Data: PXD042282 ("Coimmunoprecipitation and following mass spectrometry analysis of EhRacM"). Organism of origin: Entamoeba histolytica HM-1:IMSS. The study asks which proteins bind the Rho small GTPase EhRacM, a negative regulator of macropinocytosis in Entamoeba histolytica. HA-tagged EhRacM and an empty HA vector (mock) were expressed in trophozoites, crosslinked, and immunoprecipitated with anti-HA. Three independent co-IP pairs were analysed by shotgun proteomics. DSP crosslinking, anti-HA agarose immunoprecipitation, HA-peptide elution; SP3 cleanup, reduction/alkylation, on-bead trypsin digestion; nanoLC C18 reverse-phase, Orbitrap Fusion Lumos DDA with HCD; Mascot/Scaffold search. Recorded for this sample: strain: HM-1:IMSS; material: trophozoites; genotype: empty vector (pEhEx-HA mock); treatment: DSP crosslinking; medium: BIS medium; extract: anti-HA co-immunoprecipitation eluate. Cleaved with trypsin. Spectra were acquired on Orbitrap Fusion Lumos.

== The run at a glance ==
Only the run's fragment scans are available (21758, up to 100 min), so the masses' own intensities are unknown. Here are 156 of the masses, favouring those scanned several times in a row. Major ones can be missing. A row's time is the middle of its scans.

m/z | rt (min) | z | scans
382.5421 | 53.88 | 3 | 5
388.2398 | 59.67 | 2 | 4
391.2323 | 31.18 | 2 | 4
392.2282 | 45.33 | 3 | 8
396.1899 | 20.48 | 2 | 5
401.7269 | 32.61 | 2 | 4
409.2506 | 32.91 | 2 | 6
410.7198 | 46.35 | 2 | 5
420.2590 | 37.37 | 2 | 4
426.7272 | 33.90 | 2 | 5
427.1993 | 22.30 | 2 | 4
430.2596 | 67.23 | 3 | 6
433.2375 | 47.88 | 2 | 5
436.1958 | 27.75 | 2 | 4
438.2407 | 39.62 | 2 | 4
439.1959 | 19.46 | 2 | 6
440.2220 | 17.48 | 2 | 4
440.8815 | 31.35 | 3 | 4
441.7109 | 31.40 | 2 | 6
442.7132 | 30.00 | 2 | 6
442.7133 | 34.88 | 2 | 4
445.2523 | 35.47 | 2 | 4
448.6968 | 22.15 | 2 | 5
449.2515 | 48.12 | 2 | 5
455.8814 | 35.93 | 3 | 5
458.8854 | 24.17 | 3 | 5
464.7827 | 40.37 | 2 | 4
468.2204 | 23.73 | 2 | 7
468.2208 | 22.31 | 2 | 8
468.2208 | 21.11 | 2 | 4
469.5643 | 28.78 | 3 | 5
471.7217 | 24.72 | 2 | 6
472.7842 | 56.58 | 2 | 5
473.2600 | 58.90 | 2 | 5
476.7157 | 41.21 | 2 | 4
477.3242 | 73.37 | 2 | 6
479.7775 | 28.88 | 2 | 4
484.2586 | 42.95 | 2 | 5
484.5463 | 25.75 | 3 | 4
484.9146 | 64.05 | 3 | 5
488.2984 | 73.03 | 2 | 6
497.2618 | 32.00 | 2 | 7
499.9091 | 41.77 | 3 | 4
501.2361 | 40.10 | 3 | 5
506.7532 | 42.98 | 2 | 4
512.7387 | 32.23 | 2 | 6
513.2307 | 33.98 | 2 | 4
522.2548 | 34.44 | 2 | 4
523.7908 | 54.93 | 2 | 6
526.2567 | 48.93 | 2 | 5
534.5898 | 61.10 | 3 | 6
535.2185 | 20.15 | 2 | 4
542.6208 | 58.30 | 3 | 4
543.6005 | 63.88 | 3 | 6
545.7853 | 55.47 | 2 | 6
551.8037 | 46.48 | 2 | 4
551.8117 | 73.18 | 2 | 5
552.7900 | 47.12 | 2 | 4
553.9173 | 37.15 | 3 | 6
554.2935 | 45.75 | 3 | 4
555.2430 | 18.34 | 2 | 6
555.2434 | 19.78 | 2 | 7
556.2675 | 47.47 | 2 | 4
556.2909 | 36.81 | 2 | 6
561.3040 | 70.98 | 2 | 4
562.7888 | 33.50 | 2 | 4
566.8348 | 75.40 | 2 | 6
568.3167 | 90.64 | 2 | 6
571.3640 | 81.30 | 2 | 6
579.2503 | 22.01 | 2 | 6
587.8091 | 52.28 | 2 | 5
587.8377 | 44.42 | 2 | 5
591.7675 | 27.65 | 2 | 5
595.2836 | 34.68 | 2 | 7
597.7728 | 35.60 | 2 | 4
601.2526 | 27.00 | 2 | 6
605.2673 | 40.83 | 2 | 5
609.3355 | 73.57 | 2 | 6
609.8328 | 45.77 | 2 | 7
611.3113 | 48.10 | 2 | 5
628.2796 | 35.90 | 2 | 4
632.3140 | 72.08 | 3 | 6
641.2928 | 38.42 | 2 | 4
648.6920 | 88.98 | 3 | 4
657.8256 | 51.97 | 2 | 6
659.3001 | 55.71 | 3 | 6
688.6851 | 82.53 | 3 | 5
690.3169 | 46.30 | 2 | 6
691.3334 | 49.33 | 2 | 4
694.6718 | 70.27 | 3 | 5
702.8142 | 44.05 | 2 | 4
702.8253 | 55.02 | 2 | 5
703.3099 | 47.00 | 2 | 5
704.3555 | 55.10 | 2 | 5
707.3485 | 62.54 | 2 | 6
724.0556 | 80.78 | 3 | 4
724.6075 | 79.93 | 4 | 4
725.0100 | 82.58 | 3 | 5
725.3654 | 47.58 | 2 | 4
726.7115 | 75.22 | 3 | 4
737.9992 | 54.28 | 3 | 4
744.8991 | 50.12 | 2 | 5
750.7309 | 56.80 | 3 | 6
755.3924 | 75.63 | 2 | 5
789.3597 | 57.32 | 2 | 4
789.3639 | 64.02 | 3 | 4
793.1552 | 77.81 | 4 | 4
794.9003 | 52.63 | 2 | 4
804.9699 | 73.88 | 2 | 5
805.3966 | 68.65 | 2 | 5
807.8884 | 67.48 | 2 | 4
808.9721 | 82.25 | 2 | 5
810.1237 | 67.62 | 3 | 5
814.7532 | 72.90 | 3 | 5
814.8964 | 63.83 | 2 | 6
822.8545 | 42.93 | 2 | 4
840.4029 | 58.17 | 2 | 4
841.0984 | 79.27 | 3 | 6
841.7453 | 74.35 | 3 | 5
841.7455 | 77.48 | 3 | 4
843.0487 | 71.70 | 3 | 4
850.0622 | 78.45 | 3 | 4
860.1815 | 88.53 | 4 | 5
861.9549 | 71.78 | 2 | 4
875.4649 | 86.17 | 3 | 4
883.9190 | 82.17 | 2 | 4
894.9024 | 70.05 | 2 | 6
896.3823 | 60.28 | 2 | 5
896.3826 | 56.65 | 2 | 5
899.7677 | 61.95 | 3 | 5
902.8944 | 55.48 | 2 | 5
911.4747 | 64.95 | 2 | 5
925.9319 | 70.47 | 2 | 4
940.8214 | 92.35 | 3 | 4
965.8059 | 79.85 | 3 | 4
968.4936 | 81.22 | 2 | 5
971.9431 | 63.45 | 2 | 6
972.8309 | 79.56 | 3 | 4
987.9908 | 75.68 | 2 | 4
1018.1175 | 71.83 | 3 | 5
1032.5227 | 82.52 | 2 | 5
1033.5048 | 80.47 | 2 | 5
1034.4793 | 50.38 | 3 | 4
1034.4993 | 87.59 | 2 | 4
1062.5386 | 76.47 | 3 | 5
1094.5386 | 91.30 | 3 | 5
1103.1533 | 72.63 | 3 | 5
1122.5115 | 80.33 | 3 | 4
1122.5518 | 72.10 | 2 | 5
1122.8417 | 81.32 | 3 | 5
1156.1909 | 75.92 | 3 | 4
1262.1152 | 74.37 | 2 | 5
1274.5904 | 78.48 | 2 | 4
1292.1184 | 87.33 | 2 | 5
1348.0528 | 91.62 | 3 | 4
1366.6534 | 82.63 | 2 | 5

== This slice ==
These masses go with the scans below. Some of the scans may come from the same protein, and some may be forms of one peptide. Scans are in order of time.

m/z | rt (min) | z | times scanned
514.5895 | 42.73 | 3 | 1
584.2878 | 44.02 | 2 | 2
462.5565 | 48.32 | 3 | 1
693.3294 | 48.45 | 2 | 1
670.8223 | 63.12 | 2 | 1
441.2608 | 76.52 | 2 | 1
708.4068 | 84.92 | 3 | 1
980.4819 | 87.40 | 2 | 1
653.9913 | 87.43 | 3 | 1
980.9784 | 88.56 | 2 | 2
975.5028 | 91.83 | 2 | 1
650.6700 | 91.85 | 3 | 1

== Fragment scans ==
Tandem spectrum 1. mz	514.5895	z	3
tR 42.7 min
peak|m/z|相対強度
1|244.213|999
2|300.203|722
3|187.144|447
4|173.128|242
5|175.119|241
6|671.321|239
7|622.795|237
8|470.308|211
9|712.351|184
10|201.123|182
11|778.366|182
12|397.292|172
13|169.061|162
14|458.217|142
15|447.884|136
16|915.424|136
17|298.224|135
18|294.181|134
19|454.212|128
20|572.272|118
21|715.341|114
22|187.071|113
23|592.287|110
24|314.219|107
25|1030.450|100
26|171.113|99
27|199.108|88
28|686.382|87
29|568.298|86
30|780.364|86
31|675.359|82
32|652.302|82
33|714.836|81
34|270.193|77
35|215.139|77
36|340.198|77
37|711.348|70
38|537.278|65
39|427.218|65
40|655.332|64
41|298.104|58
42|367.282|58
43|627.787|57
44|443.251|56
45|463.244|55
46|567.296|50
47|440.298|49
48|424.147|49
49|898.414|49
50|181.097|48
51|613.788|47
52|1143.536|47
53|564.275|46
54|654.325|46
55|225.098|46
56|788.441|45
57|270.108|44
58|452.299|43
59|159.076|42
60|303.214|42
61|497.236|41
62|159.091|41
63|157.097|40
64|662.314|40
Labelled peaks: 159.091 = imm(W), 173.128 = a2, 175.119 = y1, 201.123 = b2, 303.214 = y2, 427.218 = internal-PTLD, 447.884 = y10(3+), 458.217 = y6(2+), 463.244 = y3, 564.275 = internal-PTLDH, 572.272 = y8(2+), 592.287 = y4, 613.788 = y9-18(2+), 622.795 = y9(2+), 662.314 = y10-18(2+), 671.321 = y10(2+), 714.836 = y11(2+), 715.341 = y11(2+) iso1, 778.366 = y5, 915.424 = y6, 1030.450 = y7, 1143.536 = y8
Possible identities:
#1 ISPTLDHWEC[Carbamidomethyl]KR [confident, 99%]
From: Glycosyltransferase, putative (EHI_085980, C4M353)
Probably mixed in: EGEGSLC[Carbamidomethyl]FK, charge 2, m/z 513.73; its peaks: 187.071 = b2, 294.181 = y2, 454.212 = y3, 567.296 = y4, 654.325 = y5, 711.348 = y6

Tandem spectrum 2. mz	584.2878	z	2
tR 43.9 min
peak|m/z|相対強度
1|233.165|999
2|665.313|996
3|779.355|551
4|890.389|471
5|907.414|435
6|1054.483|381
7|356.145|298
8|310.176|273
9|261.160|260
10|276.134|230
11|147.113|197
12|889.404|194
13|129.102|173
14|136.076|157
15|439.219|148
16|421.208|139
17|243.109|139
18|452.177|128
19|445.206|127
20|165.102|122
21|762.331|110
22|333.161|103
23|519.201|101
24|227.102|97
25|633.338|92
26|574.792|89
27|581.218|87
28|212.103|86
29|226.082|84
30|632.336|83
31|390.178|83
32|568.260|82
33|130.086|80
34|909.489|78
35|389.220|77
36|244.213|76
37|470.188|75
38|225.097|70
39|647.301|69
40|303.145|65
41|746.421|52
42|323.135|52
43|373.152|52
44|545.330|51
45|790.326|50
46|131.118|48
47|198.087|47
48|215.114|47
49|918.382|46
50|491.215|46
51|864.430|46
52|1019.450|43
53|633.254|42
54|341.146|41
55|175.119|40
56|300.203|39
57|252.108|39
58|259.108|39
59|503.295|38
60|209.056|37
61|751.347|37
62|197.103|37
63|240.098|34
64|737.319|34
Labelled peaks: 129.102 = y1-18, 130.086 = y1-17, 136.076 = imm(Y), 147.113 = y1, 212.103 = internal-NP, 215.114 = internal-QN-28, 227.102 = internal-PE, 233.165 = a2, 243.109 = internal-QN, 261.160 = b2, 276.134 = internal-FQ, 310.176 = y2, 323.135 = internal-NPE-18, 333.161 = y5(2+), 341.146 = internal-NPE, 356.145 = internal-PEE, 389.220 = b3, 390.178 = y6(2+), 421.208 = y3-18, 439.219 = y3, 445.206 = y7-18(2+), 470.188 = internal-NPEE, 568.260 = y4, 647.301 = y5-18, 665.313 = y5, 762.331 = y6-17, 779.355 = y6, 889.404 = y7-18, 890.389 = y7-17, 907.414 = y7, 1054.483 = y8
Possible identities:
#1 IFQNPEEYK [confident, 99%]
From: Glycosyltransferase, putative (EHI_085980, C4M353)

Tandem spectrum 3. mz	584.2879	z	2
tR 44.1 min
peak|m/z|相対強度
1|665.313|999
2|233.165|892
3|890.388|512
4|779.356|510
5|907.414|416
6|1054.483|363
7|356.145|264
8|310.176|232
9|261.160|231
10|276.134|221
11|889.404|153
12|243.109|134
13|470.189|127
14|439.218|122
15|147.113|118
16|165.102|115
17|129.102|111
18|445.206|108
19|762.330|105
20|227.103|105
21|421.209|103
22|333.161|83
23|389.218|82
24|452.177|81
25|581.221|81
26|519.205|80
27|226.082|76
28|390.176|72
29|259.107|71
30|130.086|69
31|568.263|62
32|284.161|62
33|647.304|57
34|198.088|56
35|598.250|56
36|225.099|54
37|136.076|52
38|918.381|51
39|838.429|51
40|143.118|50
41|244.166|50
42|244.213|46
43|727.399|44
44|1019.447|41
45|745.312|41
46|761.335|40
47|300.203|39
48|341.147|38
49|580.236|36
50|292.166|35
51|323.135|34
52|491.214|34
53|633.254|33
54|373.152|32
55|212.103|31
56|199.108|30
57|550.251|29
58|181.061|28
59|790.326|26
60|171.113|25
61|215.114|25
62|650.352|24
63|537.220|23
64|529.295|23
The same precursor as scan 2 and at about the same time. Recurring here: that scan's y2, y3, y4, y5, y5(2+), y6, y7 and y8.
Labelled peaks: 129.102 = y1-18, 130.086 = y1-17, 136.076 = imm(Y), 147.113 = y1, 199.108 = internal-PE-28, 212.103 = internal-NP, 215.114 = internal-QN-28, 227.103 = internal-PE, 233.165 = a2, 243.109 = internal-QN, 261.160 = b2, 276.134 = internal-FQ, 292.166 = y2-18, 310.176 = y2, 323.135 = internal-NPE-18, 333.161 = y5(2+), 341.147 = internal-NPE, 356.145 = internal-PEE, 389.218 = b3, 390.176 = internal-FQN, 421.209 = y3-18, 439.218 = y3, 445.206 = y7-18(2+), 470.189 = internal-NPEE, 519.205 = internal-PEEY, 550.251 = y4-18, 568.263 = y4, 647.304 = y5-18, 665.313 = y5, 762.330 = y6-17, 779.356 = y6, 889.404 = y7-18, 890.388 = y7-17, 907.414 = y7, 1054.483 = y8
Possible identities:
#1 IFQNPEEYK [confident, 99%]
From: Glycosyltransferase, putative (EHI_085980, C4M353)

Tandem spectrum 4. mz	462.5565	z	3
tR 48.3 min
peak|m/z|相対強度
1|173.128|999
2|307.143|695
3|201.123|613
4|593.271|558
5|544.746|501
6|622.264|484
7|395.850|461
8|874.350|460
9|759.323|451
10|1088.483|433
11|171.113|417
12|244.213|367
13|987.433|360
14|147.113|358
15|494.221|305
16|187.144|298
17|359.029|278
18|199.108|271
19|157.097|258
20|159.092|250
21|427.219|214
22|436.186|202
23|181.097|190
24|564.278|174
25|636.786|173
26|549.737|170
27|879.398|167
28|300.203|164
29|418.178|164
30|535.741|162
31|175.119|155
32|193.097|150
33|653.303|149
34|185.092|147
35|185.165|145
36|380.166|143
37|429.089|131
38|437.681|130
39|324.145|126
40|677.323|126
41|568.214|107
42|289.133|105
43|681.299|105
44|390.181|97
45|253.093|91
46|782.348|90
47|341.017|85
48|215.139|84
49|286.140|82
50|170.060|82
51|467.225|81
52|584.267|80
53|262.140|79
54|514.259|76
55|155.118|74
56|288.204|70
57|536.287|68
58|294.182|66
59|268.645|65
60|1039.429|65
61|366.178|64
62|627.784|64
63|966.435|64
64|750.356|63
Relative to scan 1, this peptide measures about 156.10 Da lighter. The peaks in common include that scan's b2. Shifted by that mass: that scan's y2 to 147.113 (y1 here), y3 to 307.143 (y2 here), y4 to 436.186 (y3 here), y5 to 622.264 (y4 here), y6 to 759.323 (y5 here).
Labelled peaks: 147.113 = y1, 157.097 = internal-SP-28, 159.092 = imm(W), 171.113 = internal-PT-28, 173.128 = a2, 181.097 = internal-PT-18, 185.092 = internal-SP, 187.144 = internal-TL-28, 199.108 = internal-PT, 201.123 = b2, 215.139 = internal-TL, 253.093 = internal-DH, 286.140 = internal-SPT, 289.133 = y2-18, 307.143 = y2, 324.145 = internal-HW, 366.178 = internal-LDH, 380.166 = y5(2+), 395.850 = y9(3+), 418.178 = y3-18, 427.219 = internal-PTLD, 436.186 = y3, 437.681 = y6(2+), 467.225 = internal-TLDH, 494.221 = y7(2+), 535.741 = y8-18(2+), 544.746 = y8(2+), 564.278 = internal-PTLDH, 568.214 = internal-DHWE, 584.267 = y9-18(2+), 593.271 = y9(2+), 622.264 = y4, 627.784 = y10-18(2+), 636.786 = y10(2+), 750.356 = internal-PTLDHW, 759.323 = y5, 874.350 = y6, 987.433 = y7, 1088.483 = y8
Possible identities:
#1 ISPTLDHWEC[Carbamidomethyl]K [confident, 99%]
From: Glycosyltransferase, putative (EHI_085980, C4M353)

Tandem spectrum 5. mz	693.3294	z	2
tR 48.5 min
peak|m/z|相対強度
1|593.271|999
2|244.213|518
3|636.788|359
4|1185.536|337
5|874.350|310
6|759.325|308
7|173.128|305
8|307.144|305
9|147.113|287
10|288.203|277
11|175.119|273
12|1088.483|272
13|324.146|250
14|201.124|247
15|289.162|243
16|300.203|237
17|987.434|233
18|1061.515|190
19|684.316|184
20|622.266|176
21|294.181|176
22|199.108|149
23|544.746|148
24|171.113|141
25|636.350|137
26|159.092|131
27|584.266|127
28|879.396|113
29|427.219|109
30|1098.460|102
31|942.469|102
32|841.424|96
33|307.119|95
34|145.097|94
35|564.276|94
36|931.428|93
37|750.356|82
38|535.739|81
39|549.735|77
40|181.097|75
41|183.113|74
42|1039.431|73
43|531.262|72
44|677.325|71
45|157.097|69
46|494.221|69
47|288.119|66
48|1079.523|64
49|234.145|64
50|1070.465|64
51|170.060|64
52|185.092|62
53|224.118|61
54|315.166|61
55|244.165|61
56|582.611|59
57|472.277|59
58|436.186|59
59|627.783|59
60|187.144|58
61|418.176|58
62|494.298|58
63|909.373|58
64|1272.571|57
The same neutral mass as scan 4, at another charge and at about the same time. Shared peaks include scan 4's y5, y6, y7, y7(2+), y8, y8(2+), y9(2+) and y10(2+).
Labelled peaks: 147.113 = y1, 157.097 = internal-SP-28, 159.092 = imm(W), 171.113 = internal-PT-28, 173.128 = a2, 181.097 = internal-PT-18, 183.113 = b2-18, 185.092 = internal-SP, 199.108 = internal-PT, 201.124 = b2, 307.144 = y2, 324.146 = internal-HW, 418.176 = y3-18, 427.219 = internal-PTLD, 436.186 = y3, 494.221 = y7(2+), 494.298 = b5-18, 531.262 = b9-18(2+), 535.739 = y8-18(2+), 544.746 = y8(2+), 564.276 = internal-PTLDH, 584.266 = y9-18(2+), 593.271 = y9(2+), 622.266 = y4, 627.783 = y10-18(2+), 636.788 = y10(2+), 750.356 = internal-PTLDHW, 759.325 = y5, 874.350 = y6, 987.434 = y7, 1061.515 = b9-18, 1070.465 = y8-18, 1079.523 = b9, 1088.483 = y8, 1185.536 = y9, 1272.571 = y10
Possible identities:
#1 ISPTLDHWEC[Carbamidomethyl]K [confident, 99%]
From: Glycosyltransferase, putative (EHI_085980, C4M353)

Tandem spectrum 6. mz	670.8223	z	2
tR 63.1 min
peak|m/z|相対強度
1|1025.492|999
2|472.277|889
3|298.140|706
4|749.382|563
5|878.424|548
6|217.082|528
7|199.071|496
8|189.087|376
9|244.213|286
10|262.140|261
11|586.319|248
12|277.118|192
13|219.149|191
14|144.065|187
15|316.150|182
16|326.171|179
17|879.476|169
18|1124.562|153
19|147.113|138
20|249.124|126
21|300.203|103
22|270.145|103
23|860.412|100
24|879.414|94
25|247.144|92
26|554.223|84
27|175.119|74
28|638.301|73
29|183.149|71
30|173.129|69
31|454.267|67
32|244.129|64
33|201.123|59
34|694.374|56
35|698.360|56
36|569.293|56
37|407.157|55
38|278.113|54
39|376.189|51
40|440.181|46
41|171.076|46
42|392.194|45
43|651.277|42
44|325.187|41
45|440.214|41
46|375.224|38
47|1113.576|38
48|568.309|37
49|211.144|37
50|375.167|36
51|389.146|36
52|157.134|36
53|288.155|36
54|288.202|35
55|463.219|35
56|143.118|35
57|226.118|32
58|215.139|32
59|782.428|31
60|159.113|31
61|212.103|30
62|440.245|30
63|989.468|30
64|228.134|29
Labelled peaks: 147.113 = y1, 173.129 = internal-TV-28, 183.149 = internal-PI-28, 189.087 = a2, 199.071 = b2-18, 201.123 = internal-TV, 211.144 = internal-PI, 212.103 = internal-NP, 217.082 = b2, 219.149 = internal-VF-28, 244.129 = y2-18, 247.144 = internal-VF, 249.124 = internal-FE-28, 262.140 = y2, 277.118 = internal-FE, 278.113 = internal-YN, 288.155 = a3, 298.140 = b3-18, 316.150 = b3, 325.187 = internal-NPI, 326.171 = internal-PID, 375.167 = internal-YNP, 375.224 = y3, 376.189 = internal-VFE, 389.146 = internal-EYN-18, 407.157 = internal-EYN, 440.181 = internal-FEY, 440.214 = internal-NPID, 454.267 = y4-18, 463.219 = b4, 472.277 = y4, 554.223 = internal-FEYN, 568.309 = y5-18, 569.293 = y5-17, 586.319 = y5, 749.382 = y6, 860.412 = y7-18, 878.424 = y7, 1025.492 = y8, 1124.562 = y9
Possible identities:
#1 DTVFEYNPIDK [confident, 99%]
From: Glycosyltransferase, putative (EHI_085980, C4M353)

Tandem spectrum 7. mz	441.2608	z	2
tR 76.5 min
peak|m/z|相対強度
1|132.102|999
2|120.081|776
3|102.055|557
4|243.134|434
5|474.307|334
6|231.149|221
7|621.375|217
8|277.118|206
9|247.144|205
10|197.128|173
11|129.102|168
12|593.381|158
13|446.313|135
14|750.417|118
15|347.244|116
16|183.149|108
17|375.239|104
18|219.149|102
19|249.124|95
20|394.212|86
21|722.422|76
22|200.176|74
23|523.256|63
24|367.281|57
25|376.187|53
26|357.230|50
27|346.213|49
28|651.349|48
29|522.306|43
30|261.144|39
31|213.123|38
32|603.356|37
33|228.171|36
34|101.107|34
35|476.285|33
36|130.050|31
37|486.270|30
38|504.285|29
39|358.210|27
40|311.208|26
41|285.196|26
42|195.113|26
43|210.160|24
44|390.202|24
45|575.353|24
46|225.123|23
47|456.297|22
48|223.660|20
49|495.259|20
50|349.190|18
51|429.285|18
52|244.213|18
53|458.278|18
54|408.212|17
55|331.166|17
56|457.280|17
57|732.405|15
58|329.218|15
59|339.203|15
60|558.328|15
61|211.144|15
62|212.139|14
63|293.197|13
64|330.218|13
Labelled peaks: 101.107 = a1, 102.055 = imm(E), 120.081 = imm(F), 132.102 = y1, 200.176 = a2, 210.160 = b2-18, 211.144 = b2-17, 219.149 = internal-VF-28, 228.171 = b2, 243.134 = y2-18, 247.144 = internal-VF, 249.124 = internal-FE-28, 261.144 = y2, 277.118 = internal-FE, 346.213 = internal-VFV, 347.244 = a3, 357.230 = b3-18, 358.210 = b3-17, 375.239 = b3, 376.187 = internal-VFE, 390.202 = y3-18, 394.212 = internal-FVF, 408.212 = y3, 446.313 = a4, 456.297 = b4-18, 457.280 = b4-17, 474.307 = b4, 523.256 = internal-FVFE, 593.381 = a5, 621.375 = b5, 722.422 = a6, 732.405 = b6-18, 750.417 = b6
Possible identities:
#1 KVFVFEL [confident, 98%]
From: Glycosyltransferase, putative (EHI_085980, C4M353)

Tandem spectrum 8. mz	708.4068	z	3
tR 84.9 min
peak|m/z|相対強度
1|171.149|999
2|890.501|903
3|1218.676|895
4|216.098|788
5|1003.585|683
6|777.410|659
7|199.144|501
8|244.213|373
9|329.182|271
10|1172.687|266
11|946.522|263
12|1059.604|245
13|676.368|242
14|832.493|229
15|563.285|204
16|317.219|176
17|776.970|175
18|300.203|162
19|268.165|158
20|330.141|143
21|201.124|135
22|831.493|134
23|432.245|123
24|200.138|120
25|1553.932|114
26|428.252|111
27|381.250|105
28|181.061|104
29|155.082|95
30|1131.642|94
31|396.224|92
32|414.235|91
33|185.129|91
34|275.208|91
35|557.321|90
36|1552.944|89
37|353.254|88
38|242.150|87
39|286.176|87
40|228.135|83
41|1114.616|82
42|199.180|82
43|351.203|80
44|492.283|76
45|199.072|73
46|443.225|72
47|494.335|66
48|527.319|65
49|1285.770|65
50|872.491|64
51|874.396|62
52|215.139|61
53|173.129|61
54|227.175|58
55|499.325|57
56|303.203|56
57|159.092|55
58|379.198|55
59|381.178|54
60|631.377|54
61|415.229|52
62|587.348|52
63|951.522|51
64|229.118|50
Labelled peaks: 199.072 = b2-17, 216.098 = b2, 268.165 = internal-PGL, 275.208 = y2, 330.141 = b3, 381.250 = internal-PGLI, 396.224 = internal-IQPG, 415.229 = a4, 443.225 = b4, 494.335 = internal-PGLII, 499.325 = y4-18, 631.377 = y5, 776.970 = y14(2+), 831.493 = y7, 832.493 = y15-17(2+), 946.522 = y8, 951.522 = b9, 1059.604 = y9, 1172.687 = y10, 1285.770 = y11, 1552.944 = y14
Possible identities:
#1 TNNIQPGLIIIDSINELKK [confident, 99%]
From: NAA35-like TPR repeats domain-containing protein (EHI_014070, C4LXP6)
Probably mixed in: VVSQLLTLMDGLK, charge 2, m/z 708.91; its peaks: 199.144 = b2, 286.176 = b3, 317.219 = y3, 414.235 = b4, 432.245 = y4, 527.319 = b5, 563.285 = y5, 676.368 = y6, 890.501 = y8, 1003.585 = y9, 1131.642 = y10, 1218.676 = y11

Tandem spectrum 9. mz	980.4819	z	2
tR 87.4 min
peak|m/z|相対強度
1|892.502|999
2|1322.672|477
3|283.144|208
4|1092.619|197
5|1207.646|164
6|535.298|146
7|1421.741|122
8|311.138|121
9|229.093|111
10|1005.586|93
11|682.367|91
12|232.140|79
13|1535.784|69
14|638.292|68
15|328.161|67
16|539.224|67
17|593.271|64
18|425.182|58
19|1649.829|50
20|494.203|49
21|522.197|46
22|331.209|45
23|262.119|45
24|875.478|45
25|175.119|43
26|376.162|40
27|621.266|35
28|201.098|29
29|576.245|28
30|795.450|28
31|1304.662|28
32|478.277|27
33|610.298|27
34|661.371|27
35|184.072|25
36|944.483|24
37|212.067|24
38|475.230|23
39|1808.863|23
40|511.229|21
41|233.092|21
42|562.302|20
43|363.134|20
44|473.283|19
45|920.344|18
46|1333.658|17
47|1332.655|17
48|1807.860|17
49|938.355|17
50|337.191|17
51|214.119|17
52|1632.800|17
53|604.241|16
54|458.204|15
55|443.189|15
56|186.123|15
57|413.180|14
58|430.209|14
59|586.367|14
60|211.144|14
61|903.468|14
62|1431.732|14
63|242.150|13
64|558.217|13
Labelled peaks: 175.119 = y1, 186.123 = internal-NV-28, 201.098 = internal-NN-28, 211.144 = internal-IP, 214.119 = internal-NV, 229.093 = internal-NN, 232.140 = y2, 262.119 = internal-FN, 283.144 = a2, 311.138 = b2, 328.161 = internal-NNV, 331.209 = y3, 376.162 = internal-FNN, 425.182 = b3, 443.189 = internal-NNVD, 475.230 = internal-FNNV, 478.277 = y4, 511.229 = a4, 522.197 = b4-17, 535.298 = y5, 539.224 = b4, 562.302 = internal-PLFGF, 610.298 = a5, 621.266 = b5-17, 638.292 = b5, 661.371 = internal-PLFGFV, 682.367 = y6, 795.450 = y7, 875.478 = y8-17, 892.502 = y8, 938.355 = b8-17, 1005.586 = y9, 1092.619 = y10, 1207.646 = y11, 1304.662 = y12-18, 1322.672 = y12, 1421.741 = y13, 1535.784 = y14, 1632.800 = y15-17, 1649.829 = y15
Possible identities:
#1 YFNNVDDSIPLFGFVGR [confident, 99%]
From: Glycosyltransferase, putative (EHI_085980, C4M353)

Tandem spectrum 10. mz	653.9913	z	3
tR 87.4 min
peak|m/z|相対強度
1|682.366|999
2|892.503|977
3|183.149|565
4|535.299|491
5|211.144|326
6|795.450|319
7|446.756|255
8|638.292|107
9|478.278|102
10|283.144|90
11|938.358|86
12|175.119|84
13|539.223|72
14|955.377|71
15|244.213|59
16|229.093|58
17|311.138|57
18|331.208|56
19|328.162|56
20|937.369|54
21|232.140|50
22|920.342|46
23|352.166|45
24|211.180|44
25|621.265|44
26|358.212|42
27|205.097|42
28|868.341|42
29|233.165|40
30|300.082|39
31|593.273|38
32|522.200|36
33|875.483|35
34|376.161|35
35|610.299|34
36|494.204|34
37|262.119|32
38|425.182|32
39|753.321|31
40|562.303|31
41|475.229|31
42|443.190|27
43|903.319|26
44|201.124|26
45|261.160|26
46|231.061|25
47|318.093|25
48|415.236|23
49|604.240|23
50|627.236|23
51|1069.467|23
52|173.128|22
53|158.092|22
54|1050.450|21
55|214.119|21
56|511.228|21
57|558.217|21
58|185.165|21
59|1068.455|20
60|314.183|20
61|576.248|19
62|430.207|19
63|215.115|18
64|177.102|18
The same neutral mass as scan 9, in a different charge state and at about the same time. Recurring here: scan 9's y1, y2, y3, y4, y5, y6, y7 and y8.
Labelled peaks: 158.092 = y1-17, 173.128 = internal-SI-28, 175.119 = y1, 177.102 = internal-FG-28, 183.149 = internal-IP-28, 201.124 = internal-SI, 205.097 = internal-FG, 211.144 = internal-IP, 214.119 = internal-NV, 215.115 = y2-17, 229.093 = internal-NN, 231.061 = internal-DD, 232.140 = y2, 233.165 = internal-LF-28, 261.160 = internal-LF, 262.119 = internal-FN, 283.144 = a2, 300.082 = internal-DDS-18, 311.138 = b2, 314.183 = y3-17, 318.093 = internal-DDS, 328.162 = internal-NNV, 331.208 = y3, 352.166 = internal-FGF, 358.212 = internal-PLF, 376.161 = internal-FNN, 415.236 = internal-PLFG, 425.182 = b3, 443.190 = internal-NNVD, 446.756 = y8(2+), 475.229 = internal-FNNV, 478.278 = y4, 511.228 = a4, 522.200 = b4-17, 535.299 = y5, 539.223 = b4, 562.303 = internal-PLFGF, 610.299 = a5, 621.265 = b5-17, 638.292 = b5, 682.366 = y6, 753.321 = b6, 795.450 = y7, 868.341 = b7, 875.483 = y8-17, 892.503 = y8, 937.369 = b8-18, 938.358 = b8-17, 955.377 = b8, 1050.450 = b9-18, 1068.455 = b9, 1069.467 = b9 iso1
Possible identities:
#1 YFNNVDDSIPLFGFVGR [confident, 99%]
From: Glycosyltransferase, putative (EHI_085980, C4M353)

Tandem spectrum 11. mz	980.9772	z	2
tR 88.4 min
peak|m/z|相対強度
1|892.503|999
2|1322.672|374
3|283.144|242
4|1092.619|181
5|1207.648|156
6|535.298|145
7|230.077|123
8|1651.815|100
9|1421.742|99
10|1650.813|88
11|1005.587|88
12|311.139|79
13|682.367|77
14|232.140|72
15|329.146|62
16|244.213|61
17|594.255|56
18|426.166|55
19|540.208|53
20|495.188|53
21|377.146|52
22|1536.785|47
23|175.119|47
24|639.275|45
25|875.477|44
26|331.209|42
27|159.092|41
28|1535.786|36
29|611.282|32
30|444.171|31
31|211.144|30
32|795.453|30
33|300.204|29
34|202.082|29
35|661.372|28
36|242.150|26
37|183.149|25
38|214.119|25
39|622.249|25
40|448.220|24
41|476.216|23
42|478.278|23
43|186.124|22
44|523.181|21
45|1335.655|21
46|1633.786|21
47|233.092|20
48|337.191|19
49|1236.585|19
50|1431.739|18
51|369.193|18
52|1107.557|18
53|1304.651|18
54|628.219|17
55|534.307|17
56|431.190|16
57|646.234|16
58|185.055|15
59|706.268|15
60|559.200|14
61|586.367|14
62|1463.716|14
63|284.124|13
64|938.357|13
Against scan 10, the neutral mass is about 0.99 Da heavier. Recurring here: that scan's y1, y2, y3, y4, y5, y6, y7 and y8. Shifted by that mass: scan 10's b3 to 426.166, b4 to 540.208, b5 to 639.275.
Labelled peaks: 175.119 = y1, 183.149 = internal-IP-28, 186.124 = internal-NV-28, 202.082 = internal-N[Deamidated]N-28, 211.144 = internal-IP, 214.119 = internal-NV, 230.077 = internal-N[Deamidated]N, 232.140 = y2, 283.144 = a2, 311.139 = b2, 329.146 = internal-N[Deamidated]NV, 331.209 = y3, 377.146 = internal-FN[Deamidated]N, 426.166 = b3, 444.171 = internal-N[Deamidated]NVD, 476.216 = internal-FN[Deamidated]NV, 478.278 = y4, 523.181 = b4-17, 535.298 = y5, 540.208 = b4, 611.282 = a5, 622.249 = b5-17, 639.275 = b5, 661.372 = internal-PLFGFV, 682.367 = y6, 795.453 = y7, 875.477 = y8-17, 892.503 = y8, 938.357 = b8-18, 1005.587 = y9, 1092.619 = y10, 1207.648 = y11, 1322.672 = y12, 1421.742 = y13, 1535.786 = y14, 1536.785 = y14 iso1, 1633.786 = y15-17, 1650.813 = y15, 1651.815 = y15 iso1
Possible identities:
#1 YFN[Deamidated]NVDDSIPLFGFVGR [confident, 99%]
From: Glycosyltransferase, putative (EHI_085980, C4M353)

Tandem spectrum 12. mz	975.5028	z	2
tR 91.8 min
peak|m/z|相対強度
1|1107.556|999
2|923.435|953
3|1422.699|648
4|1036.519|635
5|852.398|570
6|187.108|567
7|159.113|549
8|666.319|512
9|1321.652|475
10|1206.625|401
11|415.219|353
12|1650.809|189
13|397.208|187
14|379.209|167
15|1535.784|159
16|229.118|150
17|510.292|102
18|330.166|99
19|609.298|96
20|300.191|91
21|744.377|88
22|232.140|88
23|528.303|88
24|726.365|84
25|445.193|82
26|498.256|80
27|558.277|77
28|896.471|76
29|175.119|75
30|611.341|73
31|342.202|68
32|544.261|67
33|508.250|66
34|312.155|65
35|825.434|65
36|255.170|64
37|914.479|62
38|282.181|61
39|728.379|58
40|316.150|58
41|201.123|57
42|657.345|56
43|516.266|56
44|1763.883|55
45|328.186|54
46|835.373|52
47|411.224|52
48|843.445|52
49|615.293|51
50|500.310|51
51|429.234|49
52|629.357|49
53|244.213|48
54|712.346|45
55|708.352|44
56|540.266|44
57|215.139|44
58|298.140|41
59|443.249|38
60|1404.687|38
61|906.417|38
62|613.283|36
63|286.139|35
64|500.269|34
Labelled peaks: 159.113 = a2, 175.119 = y1, 187.108 = b2, 201.123 = internal-LD-28, 215.139 = internal-LT, 229.118 = internal-LD, 232.140 = y2, 282.181 = b3-18, 286.139 = internal-DVA, 298.140 = internal-TDV-18, 300.191 = b3, 312.155 = internal-DLT-18, 316.150 = internal-TDV, 328.186 = internal-VLD, 330.166 = internal-DLT, 342.202 = internal-LDL, 379.209 = y3, 397.208 = b4-18, 415.219 = b4, 429.234 = internal-LTDV, 443.249 = internal-LDLT, 445.193 = internal-DLTD, 500.310 = a5, 508.250 = y4, 510.292 = b5-18, 528.303 = b5, 609.298 = y5, 611.341 = b6-18, 666.319 = y6, 726.365 = b7-18, 744.377 = b7, 825.434 = b8-18, 835.373 = y7-17, 843.445 = b8, 852.398 = y7, 896.471 = b9-18, 906.417 = y8-17, 914.479 = b9, 923.435 = y8, 1036.519 = y9, 1107.556 = y10, 1206.625 = y11, 1321.652 = y12, 1404.687 = y13-18, 1422.699 = y13, 1535.784 = y14, 1650.809 = y15, 1763.883 = y16
Possible identities:
#1 SVLDLTDVAIAWGTEFGR [confident, 99%]
From: Glycosyltransferase, putative (EHI_085980, C4M353)

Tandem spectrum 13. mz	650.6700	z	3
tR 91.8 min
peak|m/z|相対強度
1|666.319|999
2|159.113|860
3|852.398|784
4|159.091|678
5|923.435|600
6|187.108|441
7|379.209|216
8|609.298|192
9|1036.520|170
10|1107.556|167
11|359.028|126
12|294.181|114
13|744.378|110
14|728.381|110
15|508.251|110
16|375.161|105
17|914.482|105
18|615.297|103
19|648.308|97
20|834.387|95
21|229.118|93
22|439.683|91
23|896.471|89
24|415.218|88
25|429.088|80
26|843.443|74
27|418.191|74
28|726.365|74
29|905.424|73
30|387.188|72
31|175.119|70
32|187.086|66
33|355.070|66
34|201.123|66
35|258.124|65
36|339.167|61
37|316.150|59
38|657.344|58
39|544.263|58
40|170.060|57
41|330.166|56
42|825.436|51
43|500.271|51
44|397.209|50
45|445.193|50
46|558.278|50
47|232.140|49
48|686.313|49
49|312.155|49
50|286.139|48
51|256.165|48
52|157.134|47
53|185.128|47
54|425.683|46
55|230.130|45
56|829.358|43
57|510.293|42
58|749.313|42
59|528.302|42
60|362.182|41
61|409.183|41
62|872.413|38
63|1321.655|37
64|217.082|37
Same neutral mass as scan 12, at another charge and at about the same time. Recurring here: scan 12's y4, y5, y6, y7, y8, y9, y10 and y12.
Labelled peaks: 157.134 = internal-AI-28, 159.091 = imm(W), 159.113 = a2, 175.119 = y1, 185.128 = internal-AI, 187.108 = b2, 201.123 = internal-LD-28, 217.082 = internal-TD, 229.118 = internal-LD, 230.130 = internal-AW-28, 232.140 = y2, 256.165 = internal-AIA, 258.124 = internal-AW, 286.139 = internal-DVA, 312.155 = internal-DLT-18, 316.150 = internal-TDV, 330.166 = internal-DLT, 362.182 = y3-17, 379.209 = y3, 387.188 = internal-TDVA, 397.209 = b4-18, 415.218 = b4, 418.191 = y7-17(2+), 445.193 = internal-DLTD, 508.251 = y4, 510.293 = b5-18, 528.302 = b5, 609.298 = y5, 648.308 = y6-18, 666.319 = y6, 726.365 = b7-18, 744.378 = b7, 825.436 = b8-18, 834.387 = y7-18, 843.443 = b8, 852.398 = y7, 896.471 = b9-18, 905.424 = y8-18, 914.482 = b9, 923.435 = y8, 1036.520 = y9, 1107.556 = y10, 1321.655 = y12
Possible identities:
#1 SVLDLTDVAIAWGTEFGR [confident, 99%]
From: Glycosyltransferase, putative (EHI_085980, C4M353)

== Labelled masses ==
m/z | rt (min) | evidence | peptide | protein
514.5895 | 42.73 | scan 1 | ISPTLDHWEC[Carbamidomethyl]KR | Glycosyltransferase, putative (C4M353)
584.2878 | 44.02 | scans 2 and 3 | IFQNPEEYK | Glycosyltransferase, putative (C4M353)
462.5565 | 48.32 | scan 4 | ISPTLDHWEC[Carbamidomethyl]K | Glycosyltransferase, putative (C4M353)
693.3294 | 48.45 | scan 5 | ISPTLDHWEC[Carbamidomethyl]K | Glycosyltransferase, putative (C4M353)
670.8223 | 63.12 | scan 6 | DTVFEYNPIDK | Glycosyltransferase, putative (C4M353)
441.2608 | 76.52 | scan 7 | KVFVFEL | Glycosyltransferase, putative (C4M353)
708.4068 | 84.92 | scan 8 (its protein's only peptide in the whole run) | TNNIQPGLIIIDSINELKK | NAA35-like TPR repeats domain-containing protein (C4LXP6) (rests on one peptide)
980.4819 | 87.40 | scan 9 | YFNNVDDSIPLFGFVGR | Glycosyltransferase, putative (C4M353)
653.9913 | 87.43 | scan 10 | YFNNVDDSIPLFGFVGR | Glycosyltransferase, putative (C4M353)
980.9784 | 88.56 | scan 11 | YFN[Deamidated]NVDDSIPLFGFVGR | Glycosyltransferase, putative (C4M353)
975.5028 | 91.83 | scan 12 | SVLDLTDVAIAWGTEFGR | Glycosyltransferase, putative (C4M353)
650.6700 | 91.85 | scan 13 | SVLDLTDVAIAWGTEFGR | Glycosyltransferase, putative (C4M353)

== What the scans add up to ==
- Scans 1, 2, 3, 4, 5, 6, 7, 9, 10, 11, 12 and 13: 7 peptides of Glycosyltransferase, putative (EHI_085980, C4M353). These scans cover residues 1151-1162, 1168-1184, 1296-1306, 1331-1339, 1348-1365 and 1369-1375 of its 1375 residues.